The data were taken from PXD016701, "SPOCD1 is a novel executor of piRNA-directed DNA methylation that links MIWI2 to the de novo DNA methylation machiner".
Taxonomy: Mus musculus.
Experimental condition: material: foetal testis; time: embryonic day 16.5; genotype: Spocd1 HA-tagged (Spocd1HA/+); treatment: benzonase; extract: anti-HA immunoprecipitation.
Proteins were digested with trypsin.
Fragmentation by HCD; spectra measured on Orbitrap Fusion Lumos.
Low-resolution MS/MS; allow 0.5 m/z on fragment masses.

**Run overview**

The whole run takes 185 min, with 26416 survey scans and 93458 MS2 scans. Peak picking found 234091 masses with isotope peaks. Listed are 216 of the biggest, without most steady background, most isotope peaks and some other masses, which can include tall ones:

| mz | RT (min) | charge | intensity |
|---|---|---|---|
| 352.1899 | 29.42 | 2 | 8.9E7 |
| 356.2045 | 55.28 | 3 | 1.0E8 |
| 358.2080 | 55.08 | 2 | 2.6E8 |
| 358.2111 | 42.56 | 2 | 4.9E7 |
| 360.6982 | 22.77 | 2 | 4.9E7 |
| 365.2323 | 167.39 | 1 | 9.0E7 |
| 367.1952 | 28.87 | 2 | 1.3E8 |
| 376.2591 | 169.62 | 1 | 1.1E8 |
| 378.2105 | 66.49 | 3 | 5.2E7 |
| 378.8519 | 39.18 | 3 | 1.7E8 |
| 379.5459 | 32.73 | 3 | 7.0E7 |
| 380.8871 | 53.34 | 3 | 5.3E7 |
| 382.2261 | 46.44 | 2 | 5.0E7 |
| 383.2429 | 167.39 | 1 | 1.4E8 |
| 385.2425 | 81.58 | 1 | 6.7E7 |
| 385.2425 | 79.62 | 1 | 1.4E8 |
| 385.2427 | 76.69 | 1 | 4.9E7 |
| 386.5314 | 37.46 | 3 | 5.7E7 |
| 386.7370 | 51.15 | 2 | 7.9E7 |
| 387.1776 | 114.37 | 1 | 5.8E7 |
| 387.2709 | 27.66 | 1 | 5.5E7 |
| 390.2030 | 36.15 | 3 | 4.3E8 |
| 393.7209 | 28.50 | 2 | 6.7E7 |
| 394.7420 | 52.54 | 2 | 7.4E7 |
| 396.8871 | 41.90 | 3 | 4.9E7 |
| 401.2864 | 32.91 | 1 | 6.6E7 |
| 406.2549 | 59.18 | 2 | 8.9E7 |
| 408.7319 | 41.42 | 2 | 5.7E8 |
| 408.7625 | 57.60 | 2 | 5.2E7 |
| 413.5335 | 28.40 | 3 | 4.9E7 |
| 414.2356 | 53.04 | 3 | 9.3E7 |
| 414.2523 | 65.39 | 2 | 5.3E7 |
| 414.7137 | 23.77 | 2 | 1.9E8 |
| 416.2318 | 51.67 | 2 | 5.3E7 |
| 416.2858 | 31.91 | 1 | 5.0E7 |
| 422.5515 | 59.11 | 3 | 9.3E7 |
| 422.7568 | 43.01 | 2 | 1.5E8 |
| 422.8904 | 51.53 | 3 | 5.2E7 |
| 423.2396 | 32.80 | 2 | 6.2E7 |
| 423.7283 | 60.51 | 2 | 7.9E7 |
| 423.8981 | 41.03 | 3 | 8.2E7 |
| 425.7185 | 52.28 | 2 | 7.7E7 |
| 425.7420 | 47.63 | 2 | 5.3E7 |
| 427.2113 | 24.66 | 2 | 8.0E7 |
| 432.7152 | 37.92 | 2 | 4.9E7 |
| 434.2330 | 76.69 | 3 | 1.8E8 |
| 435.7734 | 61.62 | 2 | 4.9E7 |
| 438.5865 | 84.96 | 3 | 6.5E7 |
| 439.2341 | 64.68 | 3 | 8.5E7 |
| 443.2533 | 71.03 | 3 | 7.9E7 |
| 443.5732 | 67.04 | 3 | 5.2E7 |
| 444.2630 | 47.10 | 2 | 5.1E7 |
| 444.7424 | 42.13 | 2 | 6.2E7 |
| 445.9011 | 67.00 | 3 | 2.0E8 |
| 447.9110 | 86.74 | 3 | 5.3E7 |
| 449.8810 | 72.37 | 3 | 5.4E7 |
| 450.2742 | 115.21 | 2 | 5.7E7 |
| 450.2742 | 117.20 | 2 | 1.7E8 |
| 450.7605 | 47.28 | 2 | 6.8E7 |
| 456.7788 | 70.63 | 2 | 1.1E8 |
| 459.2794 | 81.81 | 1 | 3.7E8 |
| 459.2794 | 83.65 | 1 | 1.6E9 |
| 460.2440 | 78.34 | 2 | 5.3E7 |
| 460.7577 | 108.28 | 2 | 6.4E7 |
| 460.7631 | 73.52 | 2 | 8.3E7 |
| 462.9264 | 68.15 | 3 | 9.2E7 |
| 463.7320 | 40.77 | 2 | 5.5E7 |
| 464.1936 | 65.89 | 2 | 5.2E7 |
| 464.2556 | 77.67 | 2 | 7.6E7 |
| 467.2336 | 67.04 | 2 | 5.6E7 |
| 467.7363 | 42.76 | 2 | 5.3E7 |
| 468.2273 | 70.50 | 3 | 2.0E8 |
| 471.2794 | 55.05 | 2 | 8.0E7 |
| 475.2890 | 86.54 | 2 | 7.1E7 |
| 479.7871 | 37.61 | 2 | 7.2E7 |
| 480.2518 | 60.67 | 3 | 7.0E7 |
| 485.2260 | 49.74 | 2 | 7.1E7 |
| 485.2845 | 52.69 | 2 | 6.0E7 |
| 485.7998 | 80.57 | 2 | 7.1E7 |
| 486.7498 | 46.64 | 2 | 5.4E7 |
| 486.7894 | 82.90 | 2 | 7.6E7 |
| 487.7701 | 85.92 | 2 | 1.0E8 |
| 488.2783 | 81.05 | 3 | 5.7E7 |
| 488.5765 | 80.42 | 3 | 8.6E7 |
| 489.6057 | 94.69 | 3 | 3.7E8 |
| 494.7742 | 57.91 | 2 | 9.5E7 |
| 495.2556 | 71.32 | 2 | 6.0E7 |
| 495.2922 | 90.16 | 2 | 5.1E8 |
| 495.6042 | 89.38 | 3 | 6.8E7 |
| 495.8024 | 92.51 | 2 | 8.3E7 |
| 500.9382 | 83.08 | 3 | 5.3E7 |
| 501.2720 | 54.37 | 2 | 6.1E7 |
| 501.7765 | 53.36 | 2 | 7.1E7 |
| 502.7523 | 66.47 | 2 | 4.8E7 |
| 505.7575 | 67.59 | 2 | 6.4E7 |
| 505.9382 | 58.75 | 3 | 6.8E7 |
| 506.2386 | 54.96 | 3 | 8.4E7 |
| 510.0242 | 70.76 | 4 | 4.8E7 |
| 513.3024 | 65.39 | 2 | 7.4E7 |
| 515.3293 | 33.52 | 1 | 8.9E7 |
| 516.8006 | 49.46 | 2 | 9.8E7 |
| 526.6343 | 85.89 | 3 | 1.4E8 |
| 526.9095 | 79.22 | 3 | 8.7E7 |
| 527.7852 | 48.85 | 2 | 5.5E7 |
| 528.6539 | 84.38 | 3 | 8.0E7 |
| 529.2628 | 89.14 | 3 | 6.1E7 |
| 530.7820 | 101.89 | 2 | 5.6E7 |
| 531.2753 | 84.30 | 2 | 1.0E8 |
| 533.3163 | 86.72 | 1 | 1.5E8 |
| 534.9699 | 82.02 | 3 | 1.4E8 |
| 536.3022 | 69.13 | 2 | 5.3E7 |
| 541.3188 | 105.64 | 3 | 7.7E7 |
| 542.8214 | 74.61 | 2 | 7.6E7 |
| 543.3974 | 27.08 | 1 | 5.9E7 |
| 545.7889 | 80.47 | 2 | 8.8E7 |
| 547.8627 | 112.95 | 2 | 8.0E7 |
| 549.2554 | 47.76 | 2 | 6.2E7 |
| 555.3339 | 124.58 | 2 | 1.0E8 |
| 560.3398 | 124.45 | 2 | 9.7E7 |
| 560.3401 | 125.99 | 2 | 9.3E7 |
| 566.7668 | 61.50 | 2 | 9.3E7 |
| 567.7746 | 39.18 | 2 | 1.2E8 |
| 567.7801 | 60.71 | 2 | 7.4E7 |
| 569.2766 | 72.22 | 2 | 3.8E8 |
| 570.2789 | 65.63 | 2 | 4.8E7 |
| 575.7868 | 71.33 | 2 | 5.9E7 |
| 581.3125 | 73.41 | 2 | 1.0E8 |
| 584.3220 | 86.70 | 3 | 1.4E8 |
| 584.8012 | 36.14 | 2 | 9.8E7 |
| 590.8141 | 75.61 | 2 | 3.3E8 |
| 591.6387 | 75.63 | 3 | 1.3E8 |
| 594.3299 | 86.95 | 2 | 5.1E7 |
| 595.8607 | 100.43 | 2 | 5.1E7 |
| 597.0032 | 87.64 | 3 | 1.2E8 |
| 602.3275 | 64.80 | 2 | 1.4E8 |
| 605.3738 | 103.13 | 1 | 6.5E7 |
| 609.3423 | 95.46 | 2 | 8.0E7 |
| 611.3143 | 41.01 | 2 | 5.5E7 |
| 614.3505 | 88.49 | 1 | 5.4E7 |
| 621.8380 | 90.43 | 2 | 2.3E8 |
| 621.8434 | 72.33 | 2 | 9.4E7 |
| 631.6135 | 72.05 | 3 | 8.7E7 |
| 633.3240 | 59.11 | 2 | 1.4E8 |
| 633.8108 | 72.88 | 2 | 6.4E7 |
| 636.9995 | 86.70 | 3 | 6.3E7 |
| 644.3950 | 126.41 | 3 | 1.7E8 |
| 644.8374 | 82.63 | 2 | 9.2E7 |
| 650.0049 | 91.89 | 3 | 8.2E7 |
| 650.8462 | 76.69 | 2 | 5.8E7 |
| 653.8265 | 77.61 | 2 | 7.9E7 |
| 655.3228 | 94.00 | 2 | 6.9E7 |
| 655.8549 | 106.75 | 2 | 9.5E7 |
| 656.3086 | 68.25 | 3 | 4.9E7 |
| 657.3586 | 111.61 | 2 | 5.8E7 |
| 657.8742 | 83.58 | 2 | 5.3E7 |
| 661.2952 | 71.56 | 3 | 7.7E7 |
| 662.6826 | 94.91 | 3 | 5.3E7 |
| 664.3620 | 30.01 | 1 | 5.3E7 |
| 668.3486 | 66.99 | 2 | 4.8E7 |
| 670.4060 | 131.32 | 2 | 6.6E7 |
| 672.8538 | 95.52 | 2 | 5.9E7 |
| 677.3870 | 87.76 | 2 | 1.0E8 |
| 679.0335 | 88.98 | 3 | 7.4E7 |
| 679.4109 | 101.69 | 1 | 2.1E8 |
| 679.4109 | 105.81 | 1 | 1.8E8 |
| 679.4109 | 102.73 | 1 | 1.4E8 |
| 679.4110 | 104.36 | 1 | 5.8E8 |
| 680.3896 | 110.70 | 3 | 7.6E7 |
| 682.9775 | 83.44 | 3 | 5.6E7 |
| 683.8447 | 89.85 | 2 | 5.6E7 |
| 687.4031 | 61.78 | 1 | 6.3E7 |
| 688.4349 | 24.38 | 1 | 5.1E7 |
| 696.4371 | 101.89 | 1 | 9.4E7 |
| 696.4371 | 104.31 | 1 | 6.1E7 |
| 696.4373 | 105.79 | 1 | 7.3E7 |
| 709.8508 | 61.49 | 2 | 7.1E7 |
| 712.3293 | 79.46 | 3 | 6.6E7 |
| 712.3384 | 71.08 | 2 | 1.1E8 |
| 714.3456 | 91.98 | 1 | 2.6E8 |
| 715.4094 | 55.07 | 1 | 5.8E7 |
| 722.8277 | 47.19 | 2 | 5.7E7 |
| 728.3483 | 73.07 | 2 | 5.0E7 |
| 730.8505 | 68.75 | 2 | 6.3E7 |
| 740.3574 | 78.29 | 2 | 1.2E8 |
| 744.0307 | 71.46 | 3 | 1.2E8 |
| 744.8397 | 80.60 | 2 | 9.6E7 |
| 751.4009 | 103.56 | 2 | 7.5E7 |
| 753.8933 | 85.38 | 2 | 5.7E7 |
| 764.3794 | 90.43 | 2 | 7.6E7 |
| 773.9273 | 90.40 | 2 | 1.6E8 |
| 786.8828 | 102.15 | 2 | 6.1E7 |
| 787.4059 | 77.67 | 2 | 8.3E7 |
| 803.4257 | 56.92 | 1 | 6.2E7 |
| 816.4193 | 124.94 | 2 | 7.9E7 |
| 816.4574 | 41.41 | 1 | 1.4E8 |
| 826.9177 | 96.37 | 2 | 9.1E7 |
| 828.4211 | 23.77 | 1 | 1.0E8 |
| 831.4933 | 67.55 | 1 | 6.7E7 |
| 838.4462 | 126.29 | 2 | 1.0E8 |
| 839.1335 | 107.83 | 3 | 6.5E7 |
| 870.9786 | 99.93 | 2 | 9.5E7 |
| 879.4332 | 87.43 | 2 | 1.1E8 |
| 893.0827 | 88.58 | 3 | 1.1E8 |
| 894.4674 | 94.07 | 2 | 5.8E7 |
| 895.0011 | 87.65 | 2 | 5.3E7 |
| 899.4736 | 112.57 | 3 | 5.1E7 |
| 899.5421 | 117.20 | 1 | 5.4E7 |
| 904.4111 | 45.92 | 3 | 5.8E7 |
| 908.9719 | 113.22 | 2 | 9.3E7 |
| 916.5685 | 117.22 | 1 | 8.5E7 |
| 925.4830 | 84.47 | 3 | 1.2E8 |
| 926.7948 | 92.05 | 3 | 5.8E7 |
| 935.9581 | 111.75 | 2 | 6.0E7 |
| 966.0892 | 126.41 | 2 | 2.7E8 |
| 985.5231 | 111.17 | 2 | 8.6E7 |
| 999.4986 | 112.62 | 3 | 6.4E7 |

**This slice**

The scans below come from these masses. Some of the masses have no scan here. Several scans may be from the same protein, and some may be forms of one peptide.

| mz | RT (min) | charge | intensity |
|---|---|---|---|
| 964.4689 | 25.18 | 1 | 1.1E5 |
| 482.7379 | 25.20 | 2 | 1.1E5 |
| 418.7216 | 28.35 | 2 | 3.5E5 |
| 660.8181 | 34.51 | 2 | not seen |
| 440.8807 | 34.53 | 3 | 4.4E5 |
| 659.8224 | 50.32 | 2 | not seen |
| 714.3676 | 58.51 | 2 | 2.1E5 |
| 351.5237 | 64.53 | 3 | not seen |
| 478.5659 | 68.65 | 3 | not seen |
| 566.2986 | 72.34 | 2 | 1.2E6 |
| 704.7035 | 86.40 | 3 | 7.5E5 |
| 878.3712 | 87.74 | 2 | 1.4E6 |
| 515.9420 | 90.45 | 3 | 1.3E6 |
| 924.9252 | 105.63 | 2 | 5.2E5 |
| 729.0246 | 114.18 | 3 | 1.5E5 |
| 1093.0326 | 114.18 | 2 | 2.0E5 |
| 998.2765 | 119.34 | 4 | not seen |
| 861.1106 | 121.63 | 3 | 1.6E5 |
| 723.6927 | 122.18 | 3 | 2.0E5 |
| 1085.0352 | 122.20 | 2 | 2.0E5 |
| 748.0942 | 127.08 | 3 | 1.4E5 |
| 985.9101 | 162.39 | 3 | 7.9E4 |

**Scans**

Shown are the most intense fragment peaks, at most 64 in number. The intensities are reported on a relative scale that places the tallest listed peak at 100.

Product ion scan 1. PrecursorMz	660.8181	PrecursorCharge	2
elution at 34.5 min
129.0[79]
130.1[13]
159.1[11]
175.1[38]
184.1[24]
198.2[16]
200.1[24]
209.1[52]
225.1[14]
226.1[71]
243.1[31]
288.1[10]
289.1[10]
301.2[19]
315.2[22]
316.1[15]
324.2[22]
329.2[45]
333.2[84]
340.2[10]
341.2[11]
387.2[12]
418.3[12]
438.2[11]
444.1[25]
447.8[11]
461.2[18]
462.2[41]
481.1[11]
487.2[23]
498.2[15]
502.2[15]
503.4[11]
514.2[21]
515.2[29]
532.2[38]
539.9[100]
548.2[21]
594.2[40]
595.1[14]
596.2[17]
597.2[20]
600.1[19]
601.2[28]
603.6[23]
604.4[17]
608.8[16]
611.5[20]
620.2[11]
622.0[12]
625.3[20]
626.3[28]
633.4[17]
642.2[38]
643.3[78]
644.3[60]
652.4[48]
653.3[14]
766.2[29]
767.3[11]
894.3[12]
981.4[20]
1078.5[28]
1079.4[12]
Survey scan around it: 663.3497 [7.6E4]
What each peak is: 175.1 = y1; 594.2 = y5; 766.2 = y7; 894.3 = y8; 447.8 = y8^2; 981.4 = y9; 1078.5 = y10; 539.9 = y10^2; 243.1 = b2; 340.2 = b3; 225.1 = b2-18; 226.1 = b2-17; 595.1 = y5 13C; 767.3 = y7 13C; 1079.4 = y10 13C
Candidate: NKPSQGDAFNSR 99%

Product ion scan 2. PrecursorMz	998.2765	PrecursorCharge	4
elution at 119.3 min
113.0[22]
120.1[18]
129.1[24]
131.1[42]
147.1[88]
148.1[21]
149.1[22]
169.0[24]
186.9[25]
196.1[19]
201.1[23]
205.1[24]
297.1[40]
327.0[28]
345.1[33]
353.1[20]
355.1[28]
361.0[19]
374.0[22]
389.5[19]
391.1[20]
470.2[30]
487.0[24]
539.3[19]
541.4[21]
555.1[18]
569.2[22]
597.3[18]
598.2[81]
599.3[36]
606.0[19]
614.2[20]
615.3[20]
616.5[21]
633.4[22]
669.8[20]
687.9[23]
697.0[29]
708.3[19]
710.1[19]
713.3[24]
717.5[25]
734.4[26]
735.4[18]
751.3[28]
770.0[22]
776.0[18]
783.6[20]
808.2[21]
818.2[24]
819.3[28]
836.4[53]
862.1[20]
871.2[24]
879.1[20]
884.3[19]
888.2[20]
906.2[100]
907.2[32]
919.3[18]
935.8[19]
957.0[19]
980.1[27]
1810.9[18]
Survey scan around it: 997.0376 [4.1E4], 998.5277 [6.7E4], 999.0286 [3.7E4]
What each peak is: 470.2 = y4; 598.2 = y5; 713.3 = y6; 1810.9 = y16; 906.2 = y16^2; 345.1 = b4; 836.4 = b9; 770.0 = b16^2; 957.0 = b20^2; 355.1 = y3-18; 169.0 = b2-18; 327.0 = b4-18; 186.9 = b2 or y3^2; 818.2 = y23^3 or b9-18; 120.1 = Imm-F; 599.3 = y5 13C
Candidate: VSASPPPVTASTPAQFTSVSPAVPEFLKTPLTADQPPTR 90%

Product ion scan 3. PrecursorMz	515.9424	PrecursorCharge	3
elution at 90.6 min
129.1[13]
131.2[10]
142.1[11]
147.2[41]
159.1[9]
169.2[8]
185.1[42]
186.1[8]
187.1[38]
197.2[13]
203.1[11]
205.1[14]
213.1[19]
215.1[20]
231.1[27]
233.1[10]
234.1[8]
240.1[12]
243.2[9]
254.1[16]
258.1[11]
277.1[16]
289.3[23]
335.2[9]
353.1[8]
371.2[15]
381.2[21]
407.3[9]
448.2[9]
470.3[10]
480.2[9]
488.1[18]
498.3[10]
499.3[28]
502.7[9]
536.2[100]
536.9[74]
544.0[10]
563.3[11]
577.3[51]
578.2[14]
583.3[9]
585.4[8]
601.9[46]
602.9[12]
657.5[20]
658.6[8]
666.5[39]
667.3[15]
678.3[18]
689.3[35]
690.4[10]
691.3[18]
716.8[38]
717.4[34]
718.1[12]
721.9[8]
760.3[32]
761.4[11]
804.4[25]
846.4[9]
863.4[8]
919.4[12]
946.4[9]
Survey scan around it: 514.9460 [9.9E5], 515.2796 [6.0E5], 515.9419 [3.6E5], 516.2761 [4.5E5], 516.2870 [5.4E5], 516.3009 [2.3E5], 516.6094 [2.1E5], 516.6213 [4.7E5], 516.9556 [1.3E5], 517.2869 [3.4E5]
What each peak is: 335.2 = y2; 448.2 = y3; 563.3 = y4; 691.3 = y5; 804.4 = y6; 488.1 = y8^2; 536.2 = y9^2; 601.9 = y10^2; 666.5 = y11^2; 716.8 = y12^2; 215.1 = b2; 197.2 = b2-18; 187.1 = a2
Candidate: ITEMPGIIKDLC[+57.0215]R 99%

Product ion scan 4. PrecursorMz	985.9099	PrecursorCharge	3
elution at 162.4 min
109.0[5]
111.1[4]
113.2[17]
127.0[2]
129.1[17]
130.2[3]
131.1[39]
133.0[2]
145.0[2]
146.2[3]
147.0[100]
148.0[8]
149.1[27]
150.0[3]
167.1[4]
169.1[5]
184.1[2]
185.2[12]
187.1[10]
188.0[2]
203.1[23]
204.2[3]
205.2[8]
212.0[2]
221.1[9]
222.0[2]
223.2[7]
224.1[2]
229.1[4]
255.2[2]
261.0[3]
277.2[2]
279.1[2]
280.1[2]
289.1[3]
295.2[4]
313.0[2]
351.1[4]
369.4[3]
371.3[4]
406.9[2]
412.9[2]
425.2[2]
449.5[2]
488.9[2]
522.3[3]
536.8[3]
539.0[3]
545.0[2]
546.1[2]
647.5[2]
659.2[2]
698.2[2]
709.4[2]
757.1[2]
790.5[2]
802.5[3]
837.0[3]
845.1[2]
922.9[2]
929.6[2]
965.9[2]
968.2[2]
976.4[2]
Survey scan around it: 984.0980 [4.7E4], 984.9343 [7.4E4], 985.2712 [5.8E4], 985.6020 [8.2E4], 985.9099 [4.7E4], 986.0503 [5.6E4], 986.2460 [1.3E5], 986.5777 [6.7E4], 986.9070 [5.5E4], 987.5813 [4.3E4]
What each peak is: nothing assigned
Candidate: not identified

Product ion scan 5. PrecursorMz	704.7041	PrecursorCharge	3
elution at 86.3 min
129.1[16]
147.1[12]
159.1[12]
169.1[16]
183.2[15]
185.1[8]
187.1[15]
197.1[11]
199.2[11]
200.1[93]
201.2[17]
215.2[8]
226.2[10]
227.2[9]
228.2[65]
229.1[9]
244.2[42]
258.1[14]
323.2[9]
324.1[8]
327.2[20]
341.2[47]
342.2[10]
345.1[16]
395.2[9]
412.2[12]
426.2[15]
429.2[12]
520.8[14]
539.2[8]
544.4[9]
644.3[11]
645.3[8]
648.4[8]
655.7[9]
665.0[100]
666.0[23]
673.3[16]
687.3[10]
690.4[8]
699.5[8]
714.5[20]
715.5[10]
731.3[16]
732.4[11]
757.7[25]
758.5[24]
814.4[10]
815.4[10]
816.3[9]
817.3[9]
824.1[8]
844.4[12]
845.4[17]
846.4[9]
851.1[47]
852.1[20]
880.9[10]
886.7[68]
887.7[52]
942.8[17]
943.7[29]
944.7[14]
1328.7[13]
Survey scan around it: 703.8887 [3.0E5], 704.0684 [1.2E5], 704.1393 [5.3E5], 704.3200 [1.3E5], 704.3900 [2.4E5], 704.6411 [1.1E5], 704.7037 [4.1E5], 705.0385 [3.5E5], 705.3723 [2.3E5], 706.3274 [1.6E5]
What each peak is: 147.1 = y1; 244.2 = y2; 429.2 = y4; 215.2 = y4^2; 544.4 = y5; 1328.7 = y12; 665.0 = y12^2; 714.5 = y13^2; 851.1 = y15^2; 886.7 = y16^2; 228.2 = b2; 341.2 = b3; 412.2 = b4; 129.1 = y1-18; 226.2 = y2-18; 323.2 = b3-18; 395.2 = b4-17; 200.1 = a2; 159.1 = Imm-W
Candidate: NLIAWSVPLESKDDDGKPK 99%

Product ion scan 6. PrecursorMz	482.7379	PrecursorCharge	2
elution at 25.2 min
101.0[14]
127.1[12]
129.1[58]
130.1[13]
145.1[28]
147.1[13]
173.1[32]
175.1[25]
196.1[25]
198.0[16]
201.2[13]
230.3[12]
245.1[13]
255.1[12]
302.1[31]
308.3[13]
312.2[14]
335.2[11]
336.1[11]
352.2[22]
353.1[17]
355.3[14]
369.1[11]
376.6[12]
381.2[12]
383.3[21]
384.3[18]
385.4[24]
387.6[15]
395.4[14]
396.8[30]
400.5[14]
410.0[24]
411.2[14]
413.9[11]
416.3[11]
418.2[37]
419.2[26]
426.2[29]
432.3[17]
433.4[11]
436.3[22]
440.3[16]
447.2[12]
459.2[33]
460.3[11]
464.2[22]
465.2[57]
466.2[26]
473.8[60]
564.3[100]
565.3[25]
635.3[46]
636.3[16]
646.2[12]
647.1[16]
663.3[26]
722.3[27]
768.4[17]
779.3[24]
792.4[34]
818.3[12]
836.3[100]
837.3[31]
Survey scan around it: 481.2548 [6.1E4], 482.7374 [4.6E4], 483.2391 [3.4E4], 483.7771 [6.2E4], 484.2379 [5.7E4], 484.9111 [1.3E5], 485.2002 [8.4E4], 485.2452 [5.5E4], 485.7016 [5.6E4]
What each peak is: 147.1 = y1; 335.2 = y3; 436.3 = y4; 564.3 = y6; 635.3 = y7; 722.3 = y8; 779.3 = y9; 836.3 = y10; 818.3 = b11; 101.0 = a2; 302.1 = a5; 129.1 = b2 or y1-18; 473.8 = precursor-18^2; 565.3 = y6 13C; 636.3 = y7 13C; 837.3 = y10 13C
Candidate: GAGGSAGATTSK 99%

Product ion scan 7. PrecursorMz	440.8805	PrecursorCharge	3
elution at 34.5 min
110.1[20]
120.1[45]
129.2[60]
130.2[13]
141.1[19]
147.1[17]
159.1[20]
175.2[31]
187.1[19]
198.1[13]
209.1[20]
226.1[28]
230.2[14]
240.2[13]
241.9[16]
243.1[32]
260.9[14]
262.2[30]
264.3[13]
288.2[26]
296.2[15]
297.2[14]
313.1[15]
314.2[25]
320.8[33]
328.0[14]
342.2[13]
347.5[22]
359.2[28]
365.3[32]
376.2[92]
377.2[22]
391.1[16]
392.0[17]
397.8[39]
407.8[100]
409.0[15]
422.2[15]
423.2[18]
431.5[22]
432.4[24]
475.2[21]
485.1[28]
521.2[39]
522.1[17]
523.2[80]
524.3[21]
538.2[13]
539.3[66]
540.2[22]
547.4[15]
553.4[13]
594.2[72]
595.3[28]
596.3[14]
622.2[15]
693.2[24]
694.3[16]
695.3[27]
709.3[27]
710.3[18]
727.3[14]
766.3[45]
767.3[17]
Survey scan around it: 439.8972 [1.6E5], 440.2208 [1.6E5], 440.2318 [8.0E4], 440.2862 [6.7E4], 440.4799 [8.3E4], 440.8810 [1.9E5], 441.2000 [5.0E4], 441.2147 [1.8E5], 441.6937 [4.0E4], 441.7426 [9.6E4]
Same neutral mass as scan 1, in a different charge state and at about the same time. Recurring here: scan 1's b2, y1, y5 and y7.
What each peak is: 175.2 = y1; 262.2 = y2; 376.2 = y3; 523.2 = y4; 594.2 = y5; 709.3 = y6; 766.3 = y7; 243.1 = b2; 727.3 = b7; 226.1 = b2-17; 538.2 = b5-17; 521.2 = b10-18^2; 120.1 = Imm-F; 377.2 = y3 13C; 524.3 = y4 13C; 595.3 = y5 13C; 767.3 = y7 13C
Candidate: NKPSQGDAFNSR 99%

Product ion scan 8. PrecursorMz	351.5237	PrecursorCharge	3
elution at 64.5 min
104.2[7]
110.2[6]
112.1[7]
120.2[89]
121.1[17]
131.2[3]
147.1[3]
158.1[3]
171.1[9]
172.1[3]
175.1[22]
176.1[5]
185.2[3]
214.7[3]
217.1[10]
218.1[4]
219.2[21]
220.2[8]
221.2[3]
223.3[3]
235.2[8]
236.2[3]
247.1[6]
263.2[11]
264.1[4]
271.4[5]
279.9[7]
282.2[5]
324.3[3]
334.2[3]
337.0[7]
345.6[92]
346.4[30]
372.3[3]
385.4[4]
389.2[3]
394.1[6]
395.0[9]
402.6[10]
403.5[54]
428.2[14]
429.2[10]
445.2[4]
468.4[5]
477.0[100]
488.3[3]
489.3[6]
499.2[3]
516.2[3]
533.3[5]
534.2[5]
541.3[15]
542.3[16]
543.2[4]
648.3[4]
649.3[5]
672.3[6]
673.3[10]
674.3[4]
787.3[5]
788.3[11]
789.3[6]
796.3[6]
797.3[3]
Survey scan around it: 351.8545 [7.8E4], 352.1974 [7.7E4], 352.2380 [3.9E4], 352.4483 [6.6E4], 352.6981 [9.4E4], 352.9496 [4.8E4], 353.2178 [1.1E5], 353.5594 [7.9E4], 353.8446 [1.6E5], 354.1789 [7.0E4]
What each peak is: nothing assigned
Candidate: unknown

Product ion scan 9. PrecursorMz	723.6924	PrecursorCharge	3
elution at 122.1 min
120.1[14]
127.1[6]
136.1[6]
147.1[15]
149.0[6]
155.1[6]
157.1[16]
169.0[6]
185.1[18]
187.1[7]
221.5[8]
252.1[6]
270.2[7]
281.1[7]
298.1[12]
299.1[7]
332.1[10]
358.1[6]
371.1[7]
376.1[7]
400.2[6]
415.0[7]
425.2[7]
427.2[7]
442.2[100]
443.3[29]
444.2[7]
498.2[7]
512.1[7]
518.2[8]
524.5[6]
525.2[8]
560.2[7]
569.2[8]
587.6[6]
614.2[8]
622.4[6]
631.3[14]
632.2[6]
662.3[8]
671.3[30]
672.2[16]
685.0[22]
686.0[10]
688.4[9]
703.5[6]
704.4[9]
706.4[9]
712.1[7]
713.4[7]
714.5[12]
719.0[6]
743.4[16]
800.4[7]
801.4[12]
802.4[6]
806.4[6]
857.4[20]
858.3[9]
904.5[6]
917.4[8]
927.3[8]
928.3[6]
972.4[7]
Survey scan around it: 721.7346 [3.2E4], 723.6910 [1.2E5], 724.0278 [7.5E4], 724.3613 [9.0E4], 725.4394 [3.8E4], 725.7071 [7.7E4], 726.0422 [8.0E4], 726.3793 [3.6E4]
What each peak is: 442.2 = y4; 614.2 = y6; 671.3 = y7; 800.4 = y8; 857.4 = y9; 972.4 = y10; 685.0 = y14^2; 713.4 = y15^2; 185.1 = b2; 332.1 = b3; 560.2 = b5; 631.3 = b6; 801.4 = b8; 270.2 = y2-18; 425.2 = y4-17; 704.4 = y15-18^2; 427.2 = b4-18; 157.1 = a2 or y1-18; 525.2 = b11-18^2 or b11-17^2; 120.1 = Imm-F; 443.3 = y4 13C; 632.2 = b6 13C; 672.2 = y7 13C; 802.4 = b8 13C; 858.3 = y9 13C
Candidate: ALFLDALGPPAMDGEGGDPGIR 99%

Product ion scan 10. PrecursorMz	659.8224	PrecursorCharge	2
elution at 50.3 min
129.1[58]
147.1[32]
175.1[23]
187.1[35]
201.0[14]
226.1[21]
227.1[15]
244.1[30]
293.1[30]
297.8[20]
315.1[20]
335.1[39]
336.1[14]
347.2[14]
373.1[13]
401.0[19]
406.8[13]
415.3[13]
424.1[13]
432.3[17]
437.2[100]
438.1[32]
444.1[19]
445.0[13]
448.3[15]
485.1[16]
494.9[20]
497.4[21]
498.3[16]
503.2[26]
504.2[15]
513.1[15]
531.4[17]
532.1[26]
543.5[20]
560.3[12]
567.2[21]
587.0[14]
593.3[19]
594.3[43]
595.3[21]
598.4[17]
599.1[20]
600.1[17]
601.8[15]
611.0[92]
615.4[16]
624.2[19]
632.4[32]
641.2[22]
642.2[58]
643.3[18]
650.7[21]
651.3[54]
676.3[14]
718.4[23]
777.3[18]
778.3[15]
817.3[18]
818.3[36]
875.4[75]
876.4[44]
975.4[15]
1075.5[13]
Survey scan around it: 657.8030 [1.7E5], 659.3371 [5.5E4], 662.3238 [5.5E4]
What each peak is: 175.1 = y1; 503.2 = y4; 632.4 = y5; 818.3 = y6; 875.4 = y7; 1075.5 = y9; 244.1 = b2; 315.1 = b3; 444.1 = b4; 226.1 = b2-18; 650.7 = precursor-18^2; 876.4 = y7 13C
Candidate: KDAEGWETVQR 99%

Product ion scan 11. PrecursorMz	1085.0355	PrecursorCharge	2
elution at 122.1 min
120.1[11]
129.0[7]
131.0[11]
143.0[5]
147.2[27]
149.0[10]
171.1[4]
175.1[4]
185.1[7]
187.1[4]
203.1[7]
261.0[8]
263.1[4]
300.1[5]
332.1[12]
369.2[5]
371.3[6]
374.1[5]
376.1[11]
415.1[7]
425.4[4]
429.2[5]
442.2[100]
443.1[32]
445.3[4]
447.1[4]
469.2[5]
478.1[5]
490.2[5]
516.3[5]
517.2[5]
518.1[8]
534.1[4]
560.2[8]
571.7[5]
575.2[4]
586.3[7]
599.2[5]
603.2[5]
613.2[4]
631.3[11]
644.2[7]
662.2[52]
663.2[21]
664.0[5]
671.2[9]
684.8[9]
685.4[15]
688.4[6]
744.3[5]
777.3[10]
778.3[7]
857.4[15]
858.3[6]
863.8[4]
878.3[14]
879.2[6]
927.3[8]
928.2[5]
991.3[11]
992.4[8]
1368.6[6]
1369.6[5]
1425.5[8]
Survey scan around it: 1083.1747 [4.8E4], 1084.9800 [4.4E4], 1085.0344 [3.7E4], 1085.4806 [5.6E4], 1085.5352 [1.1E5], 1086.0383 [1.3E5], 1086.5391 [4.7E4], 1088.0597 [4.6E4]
Same neutral mass as scan 9, at another charge and at about the same time. The peaks in common include scan 9's b2, b3, b5, b6, y4, y7, y9 and y14^2.
What each peak is: 175.1 = y1; 442.2 = y4; 671.2 = y7; 857.4 = y9; 1368.6 = y14; 684.8 = y14^2; 1425.5 = y15; 185.1 = b2; 332.1 = b3; 445.3 = b4; 560.2 = b5; 631.3 = b6; 744.3 = b7; 1369.6 = b14; 613.2 = b6-18; 603.2 = a6; 120.1 = Imm-F; 443.1 = y4 13C; 858.3 = y9 13C
Candidate: ALFLDALGPPAMDGEGGDPGIR 99%

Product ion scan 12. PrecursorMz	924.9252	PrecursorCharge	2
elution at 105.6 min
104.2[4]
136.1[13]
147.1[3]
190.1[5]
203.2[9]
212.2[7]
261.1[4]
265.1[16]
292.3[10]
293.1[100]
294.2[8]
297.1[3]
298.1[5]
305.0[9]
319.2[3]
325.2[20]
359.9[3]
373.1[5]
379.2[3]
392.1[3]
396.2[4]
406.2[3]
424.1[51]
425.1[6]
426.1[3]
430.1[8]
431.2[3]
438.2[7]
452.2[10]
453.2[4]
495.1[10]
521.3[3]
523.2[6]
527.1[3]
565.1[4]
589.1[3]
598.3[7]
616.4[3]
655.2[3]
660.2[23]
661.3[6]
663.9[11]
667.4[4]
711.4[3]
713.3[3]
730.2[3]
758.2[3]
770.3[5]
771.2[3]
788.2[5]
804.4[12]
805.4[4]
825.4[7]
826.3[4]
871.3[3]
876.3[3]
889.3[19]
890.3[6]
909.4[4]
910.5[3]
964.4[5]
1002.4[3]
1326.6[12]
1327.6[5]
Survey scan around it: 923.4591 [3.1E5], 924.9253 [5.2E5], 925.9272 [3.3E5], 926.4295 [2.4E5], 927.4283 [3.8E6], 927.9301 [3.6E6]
What each peak is: 660.2 = y5; 788.2 = y6; 889.3 = y7; 1002.4 = y8; 713.3 = y12^2; 293.1 = b2; 424.1 = b3; 871.3 = y7-18; 406.2 = b3-18; 265.1 = a2; 396.2 = a3; 495.1 = a4; 663.9 = y11^2 or b11^2; 1326.6 = y11 or b11; 104.2 = Imm-M; 425.1 = b3 13C; 661.3 = y5 13C; 890.3 = y7 13C
Candidate: YEMVPNLITQHC[+57.0215]AC[+57.0215]I 99%

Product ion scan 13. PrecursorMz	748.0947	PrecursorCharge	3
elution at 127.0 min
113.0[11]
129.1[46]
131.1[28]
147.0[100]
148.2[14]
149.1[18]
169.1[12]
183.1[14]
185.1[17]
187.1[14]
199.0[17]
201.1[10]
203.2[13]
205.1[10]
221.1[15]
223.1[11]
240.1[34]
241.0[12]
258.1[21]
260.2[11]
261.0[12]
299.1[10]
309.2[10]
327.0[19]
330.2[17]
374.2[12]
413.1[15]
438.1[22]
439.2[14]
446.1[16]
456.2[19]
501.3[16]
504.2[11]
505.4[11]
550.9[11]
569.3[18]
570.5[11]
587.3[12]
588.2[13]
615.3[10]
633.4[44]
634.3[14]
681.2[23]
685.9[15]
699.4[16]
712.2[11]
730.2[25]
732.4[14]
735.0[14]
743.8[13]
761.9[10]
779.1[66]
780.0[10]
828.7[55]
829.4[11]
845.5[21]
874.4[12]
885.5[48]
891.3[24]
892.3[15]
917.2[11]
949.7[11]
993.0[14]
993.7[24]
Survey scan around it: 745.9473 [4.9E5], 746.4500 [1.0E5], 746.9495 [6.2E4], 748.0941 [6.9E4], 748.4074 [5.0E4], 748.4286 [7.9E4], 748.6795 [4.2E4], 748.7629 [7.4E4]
What each peak is: 147.0 = y1; 260.2 = y2; 187.1 = y3^2; 633.4 = y5; 732.4 = y6; 845.5 = y7; 779.1 = y14^2; 828.7 = y15^2; 949.7 = y17^2; 258.1 = b2; 885.5 = b8; 699.4 = b13^2; 129.1 = y1-18; 240.1 = b2-18; 456.2 = b4-18; 446.1 = a4; 587.3 = b5 or y10^2; 634.3 = y5 13C
Candidate: EQSELVAQALKAELVPYLLK 99%

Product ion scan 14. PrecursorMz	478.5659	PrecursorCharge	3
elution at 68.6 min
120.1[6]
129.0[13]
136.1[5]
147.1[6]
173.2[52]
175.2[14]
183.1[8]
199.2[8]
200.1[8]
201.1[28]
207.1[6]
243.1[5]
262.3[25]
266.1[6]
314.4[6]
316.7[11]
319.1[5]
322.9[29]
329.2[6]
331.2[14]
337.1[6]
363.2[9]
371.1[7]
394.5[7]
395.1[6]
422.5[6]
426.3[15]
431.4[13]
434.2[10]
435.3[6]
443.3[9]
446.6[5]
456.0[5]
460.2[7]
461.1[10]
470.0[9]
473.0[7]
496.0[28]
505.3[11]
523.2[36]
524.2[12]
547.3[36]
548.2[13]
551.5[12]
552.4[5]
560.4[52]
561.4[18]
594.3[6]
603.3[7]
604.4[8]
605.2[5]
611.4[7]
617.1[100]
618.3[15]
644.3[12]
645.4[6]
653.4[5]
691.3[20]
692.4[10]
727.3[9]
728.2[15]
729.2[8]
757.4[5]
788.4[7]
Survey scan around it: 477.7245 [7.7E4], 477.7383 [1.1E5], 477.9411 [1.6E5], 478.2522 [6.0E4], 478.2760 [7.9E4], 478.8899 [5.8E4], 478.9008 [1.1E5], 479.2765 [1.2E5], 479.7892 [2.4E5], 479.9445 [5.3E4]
What each peak is: 147.1 = y1; 331.2 = y3; 460.2 = y4; 547.3 = y5; 653.4 = y11^2; 243.1 = y2-17; 426.3 = b3-17; 129.0 = y1-18 or b2^2; 443.3 = b3 or y4-17; 644.3 = b11^2 or y11-18^2; 548.2 = y5 13C
Candidate: QQWMANQSEALK 99%

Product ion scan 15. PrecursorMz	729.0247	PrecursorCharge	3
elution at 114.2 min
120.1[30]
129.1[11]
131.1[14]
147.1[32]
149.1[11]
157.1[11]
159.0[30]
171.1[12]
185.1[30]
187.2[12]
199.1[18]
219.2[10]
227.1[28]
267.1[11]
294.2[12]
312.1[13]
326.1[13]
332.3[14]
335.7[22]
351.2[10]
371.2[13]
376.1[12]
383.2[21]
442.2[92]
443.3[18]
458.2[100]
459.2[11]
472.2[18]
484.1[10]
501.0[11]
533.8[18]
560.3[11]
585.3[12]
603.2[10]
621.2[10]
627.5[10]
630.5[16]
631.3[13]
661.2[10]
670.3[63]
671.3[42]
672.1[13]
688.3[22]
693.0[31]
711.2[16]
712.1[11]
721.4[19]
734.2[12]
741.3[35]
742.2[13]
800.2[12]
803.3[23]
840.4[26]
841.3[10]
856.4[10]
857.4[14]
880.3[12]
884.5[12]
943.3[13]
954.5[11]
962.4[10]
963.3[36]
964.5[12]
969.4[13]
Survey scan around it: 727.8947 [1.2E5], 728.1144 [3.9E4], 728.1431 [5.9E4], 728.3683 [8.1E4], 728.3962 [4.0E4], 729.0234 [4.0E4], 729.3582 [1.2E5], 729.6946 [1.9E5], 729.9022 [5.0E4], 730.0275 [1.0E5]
Against scan 11, the neutral mass is about 16.00 Da heavier. Recurring here: scan 11's b2, b3, y4 and y9. Moved by the same mass, divided by the ion's charge: scan 11's y14^2 to 693.0.
What each peak is: 442.2 = y4; 800.2 = y8; 857.4 = y9; 693.0 = y14^2; 721.4 = y15^2; 185.1 = b2; 332.3 = b3; 533.8 = b11^2; 840.4 = y9-17; 157.1 = a2 or y1-18; 560.3 = b5 or y11^2; 120.1 = Imm-F; 443.3 = y4 13C; 841.3 = y9-17 13C
Candidate: ALFLDALGPPAM[+15.9949]DGEGGDPGIR 90%

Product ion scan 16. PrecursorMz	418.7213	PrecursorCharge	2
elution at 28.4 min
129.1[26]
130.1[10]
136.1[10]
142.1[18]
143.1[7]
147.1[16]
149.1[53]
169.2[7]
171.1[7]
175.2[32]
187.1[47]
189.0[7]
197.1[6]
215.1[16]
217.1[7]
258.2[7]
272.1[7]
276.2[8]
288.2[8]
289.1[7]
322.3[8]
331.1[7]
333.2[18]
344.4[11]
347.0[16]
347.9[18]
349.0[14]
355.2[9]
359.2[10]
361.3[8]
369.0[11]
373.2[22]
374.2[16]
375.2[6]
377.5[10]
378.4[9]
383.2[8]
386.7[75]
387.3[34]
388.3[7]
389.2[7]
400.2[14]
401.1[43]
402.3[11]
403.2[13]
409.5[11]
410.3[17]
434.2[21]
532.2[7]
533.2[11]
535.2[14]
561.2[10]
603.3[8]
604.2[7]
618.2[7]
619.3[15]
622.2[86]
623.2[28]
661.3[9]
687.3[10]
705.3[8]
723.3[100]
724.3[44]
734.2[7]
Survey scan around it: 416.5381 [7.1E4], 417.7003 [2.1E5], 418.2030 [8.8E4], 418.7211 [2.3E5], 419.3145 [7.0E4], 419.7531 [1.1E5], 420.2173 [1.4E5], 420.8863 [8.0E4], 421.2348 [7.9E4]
What each peak is: 147.1 = y1; 276.2 = y2; 333.2 = y3; 434.2 = y4; 535.2 = y5; 622.2 = y6; 723.3 = y7; 215.1 = b2; 403.2 = b4; 561.2 = b6; 129.1 = y1-18; 258.2 = y2-18; 197.1 = b2-18; 187.1 = a2; 533.2 = a6; 623.2 = y6 13C; 724.3 = y7 13C
Candidate: ITSTTGEK 99%

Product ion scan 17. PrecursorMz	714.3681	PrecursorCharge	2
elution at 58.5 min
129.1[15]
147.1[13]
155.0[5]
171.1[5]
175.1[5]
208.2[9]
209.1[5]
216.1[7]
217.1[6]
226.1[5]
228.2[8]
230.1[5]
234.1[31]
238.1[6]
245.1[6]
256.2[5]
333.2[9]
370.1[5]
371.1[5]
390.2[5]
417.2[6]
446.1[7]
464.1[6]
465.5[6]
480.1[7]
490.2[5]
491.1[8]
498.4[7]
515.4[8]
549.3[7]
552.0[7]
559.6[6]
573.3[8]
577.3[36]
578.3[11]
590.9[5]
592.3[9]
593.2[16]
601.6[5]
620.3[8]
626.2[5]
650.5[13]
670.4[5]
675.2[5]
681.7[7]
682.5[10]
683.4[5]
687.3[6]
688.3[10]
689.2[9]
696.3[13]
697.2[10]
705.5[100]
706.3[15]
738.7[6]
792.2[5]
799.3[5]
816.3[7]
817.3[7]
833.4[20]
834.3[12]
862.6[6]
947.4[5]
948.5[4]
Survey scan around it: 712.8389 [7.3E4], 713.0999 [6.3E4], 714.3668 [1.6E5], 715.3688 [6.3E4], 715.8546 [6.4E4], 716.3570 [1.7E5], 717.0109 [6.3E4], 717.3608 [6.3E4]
What each peak is: 147.1 = y1; 234.1 = y2; 333.2 = y3; 480.1 = y4; 577.3 = y5; 417.2 = y7^2; 947.4 = y8; 573.3 = y10^2; 650.5 = y12^2; 226.1 = b2; 948.5 = b9; 129.1 = y1-18; 216.1 = y2-18; 687.3 = y6-18; 688.3 = y6-17; 208.2 = b2-18; 833.4 = y7 or b8-18; 578.3 = y5 13C
Candidate: QPGPTNQQPFVSK 99%

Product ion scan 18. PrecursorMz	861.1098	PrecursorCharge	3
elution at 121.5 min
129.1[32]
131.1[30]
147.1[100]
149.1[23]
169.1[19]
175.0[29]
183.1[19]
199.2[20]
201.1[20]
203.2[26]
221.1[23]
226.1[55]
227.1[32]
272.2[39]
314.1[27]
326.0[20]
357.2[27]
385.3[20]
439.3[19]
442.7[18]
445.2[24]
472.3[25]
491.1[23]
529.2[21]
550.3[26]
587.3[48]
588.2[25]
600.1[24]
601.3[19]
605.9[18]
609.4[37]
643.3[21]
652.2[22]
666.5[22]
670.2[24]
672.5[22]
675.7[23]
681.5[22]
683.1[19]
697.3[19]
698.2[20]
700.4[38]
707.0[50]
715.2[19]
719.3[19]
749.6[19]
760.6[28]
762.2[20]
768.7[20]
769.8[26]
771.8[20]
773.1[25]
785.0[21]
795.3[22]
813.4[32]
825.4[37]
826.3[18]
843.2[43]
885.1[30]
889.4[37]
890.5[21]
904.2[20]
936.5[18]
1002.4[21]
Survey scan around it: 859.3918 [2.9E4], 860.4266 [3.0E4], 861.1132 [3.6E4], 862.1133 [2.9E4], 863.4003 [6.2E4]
What each peak is: 175.0 = y1; 272.2 = y2; 385.3 = y3; 472.3 = y4; 601.3 = y5; 889.4 = y7; 445.2 = y7^2; 1002.4 = y8; 550.3 = y9^2; 707.0 = y12^2; 885.1 = y15^2; 587.3 = b5; 700.4 = b6; 813.4 = b7; 199.2 = a2; 588.2 = b5 13C; 890.5 = y7 13C
Candidate: ILTC[+57.0215]VLLPQMPSEPIC[+57.0215]QESLPR 99%

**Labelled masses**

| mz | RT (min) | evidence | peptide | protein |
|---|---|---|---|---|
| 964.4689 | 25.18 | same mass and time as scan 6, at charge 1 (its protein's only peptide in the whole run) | GAGGSAGATTSK | Kin (rests on one peptide) |
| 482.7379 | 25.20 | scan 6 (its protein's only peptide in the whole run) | GAGGSAGATTSK | Kin (rests on one peptide) |
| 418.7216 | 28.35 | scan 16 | ITSTTGEK | Scaper |
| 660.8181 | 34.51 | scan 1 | NKPSQGDAFNSR | Scaper |
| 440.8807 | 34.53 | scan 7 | NKPSQGDAFNSR | Scaper |
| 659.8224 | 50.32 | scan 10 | KDAEGWETVQR | Scaper |
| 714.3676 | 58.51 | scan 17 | QPGPTNQQPFVSK | Mrtfb |
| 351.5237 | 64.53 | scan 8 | no label | - |
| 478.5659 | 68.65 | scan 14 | QQWMANQSEALK | Irf2bpl |
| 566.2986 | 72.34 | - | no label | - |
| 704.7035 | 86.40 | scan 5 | NLIAWSVPLESKDDDGKPK | Scaper |
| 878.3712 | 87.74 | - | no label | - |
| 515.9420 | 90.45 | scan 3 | ITEMPGIIKDLC[+57.0215]R | Dnajc13 |
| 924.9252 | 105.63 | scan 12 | YEMVPNLITQHC[+57.0215]AC[+57.0215]I | Inha |
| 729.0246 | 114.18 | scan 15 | ALFLDALGPPAM[+15.9949]DGEGGDPGIR | Inha |
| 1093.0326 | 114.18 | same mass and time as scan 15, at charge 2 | ALFLDALGPPAM[+15.9949]DGEGGDPGIR | Inha |
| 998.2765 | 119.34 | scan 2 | VSASPPPVTASTPAQFTSVSPAVPEFLKTPLTADQPPTR | Mrtfb |
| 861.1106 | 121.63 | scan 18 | ILTC[+57.0215]VLLPQMPSEPIC[+57.0215]QESLPR | Lrrc1 |
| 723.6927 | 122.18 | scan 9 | ALFLDALGPPAMDGEGGDPGIR | Inha |
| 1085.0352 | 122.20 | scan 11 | ALFLDALGPPAMDGEGGDPGIR | Inha |
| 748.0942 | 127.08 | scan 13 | EQSELVAQALKAELVPYLLK | Dnajc13 |
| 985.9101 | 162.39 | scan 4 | no label | - |

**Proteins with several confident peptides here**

- Scans 1, 5, 7, 10 and 16: 4 peptides of S phase cyclin A-associated protein in the ER (Scaper, F8VQ70). These scans cover residues 27-45, 73-80, 258-268 and 1086-1097 of its 1398 residues.
- Scans 2 and 17: 2 peptides of Myocardin-related transcription factor B (Mrtfb, P59759). These scans cover residues 206-244 and 799-811 of its 1080 residues.
- Scans 3 and 13: 2 peptides of DnaJ heat shock protein family (Hsp40) member C13 (Dnajc13, D4AFX7). These scans cover residues 1499-1511 and 2125-2144 of its 2248 residues.
- Scans 9, 11, 12 and 15: 2 peptides of Inhibin alpha chain (Inha, Q04997). These scans cover residues 37-58 and 352-366 of its 366 residues.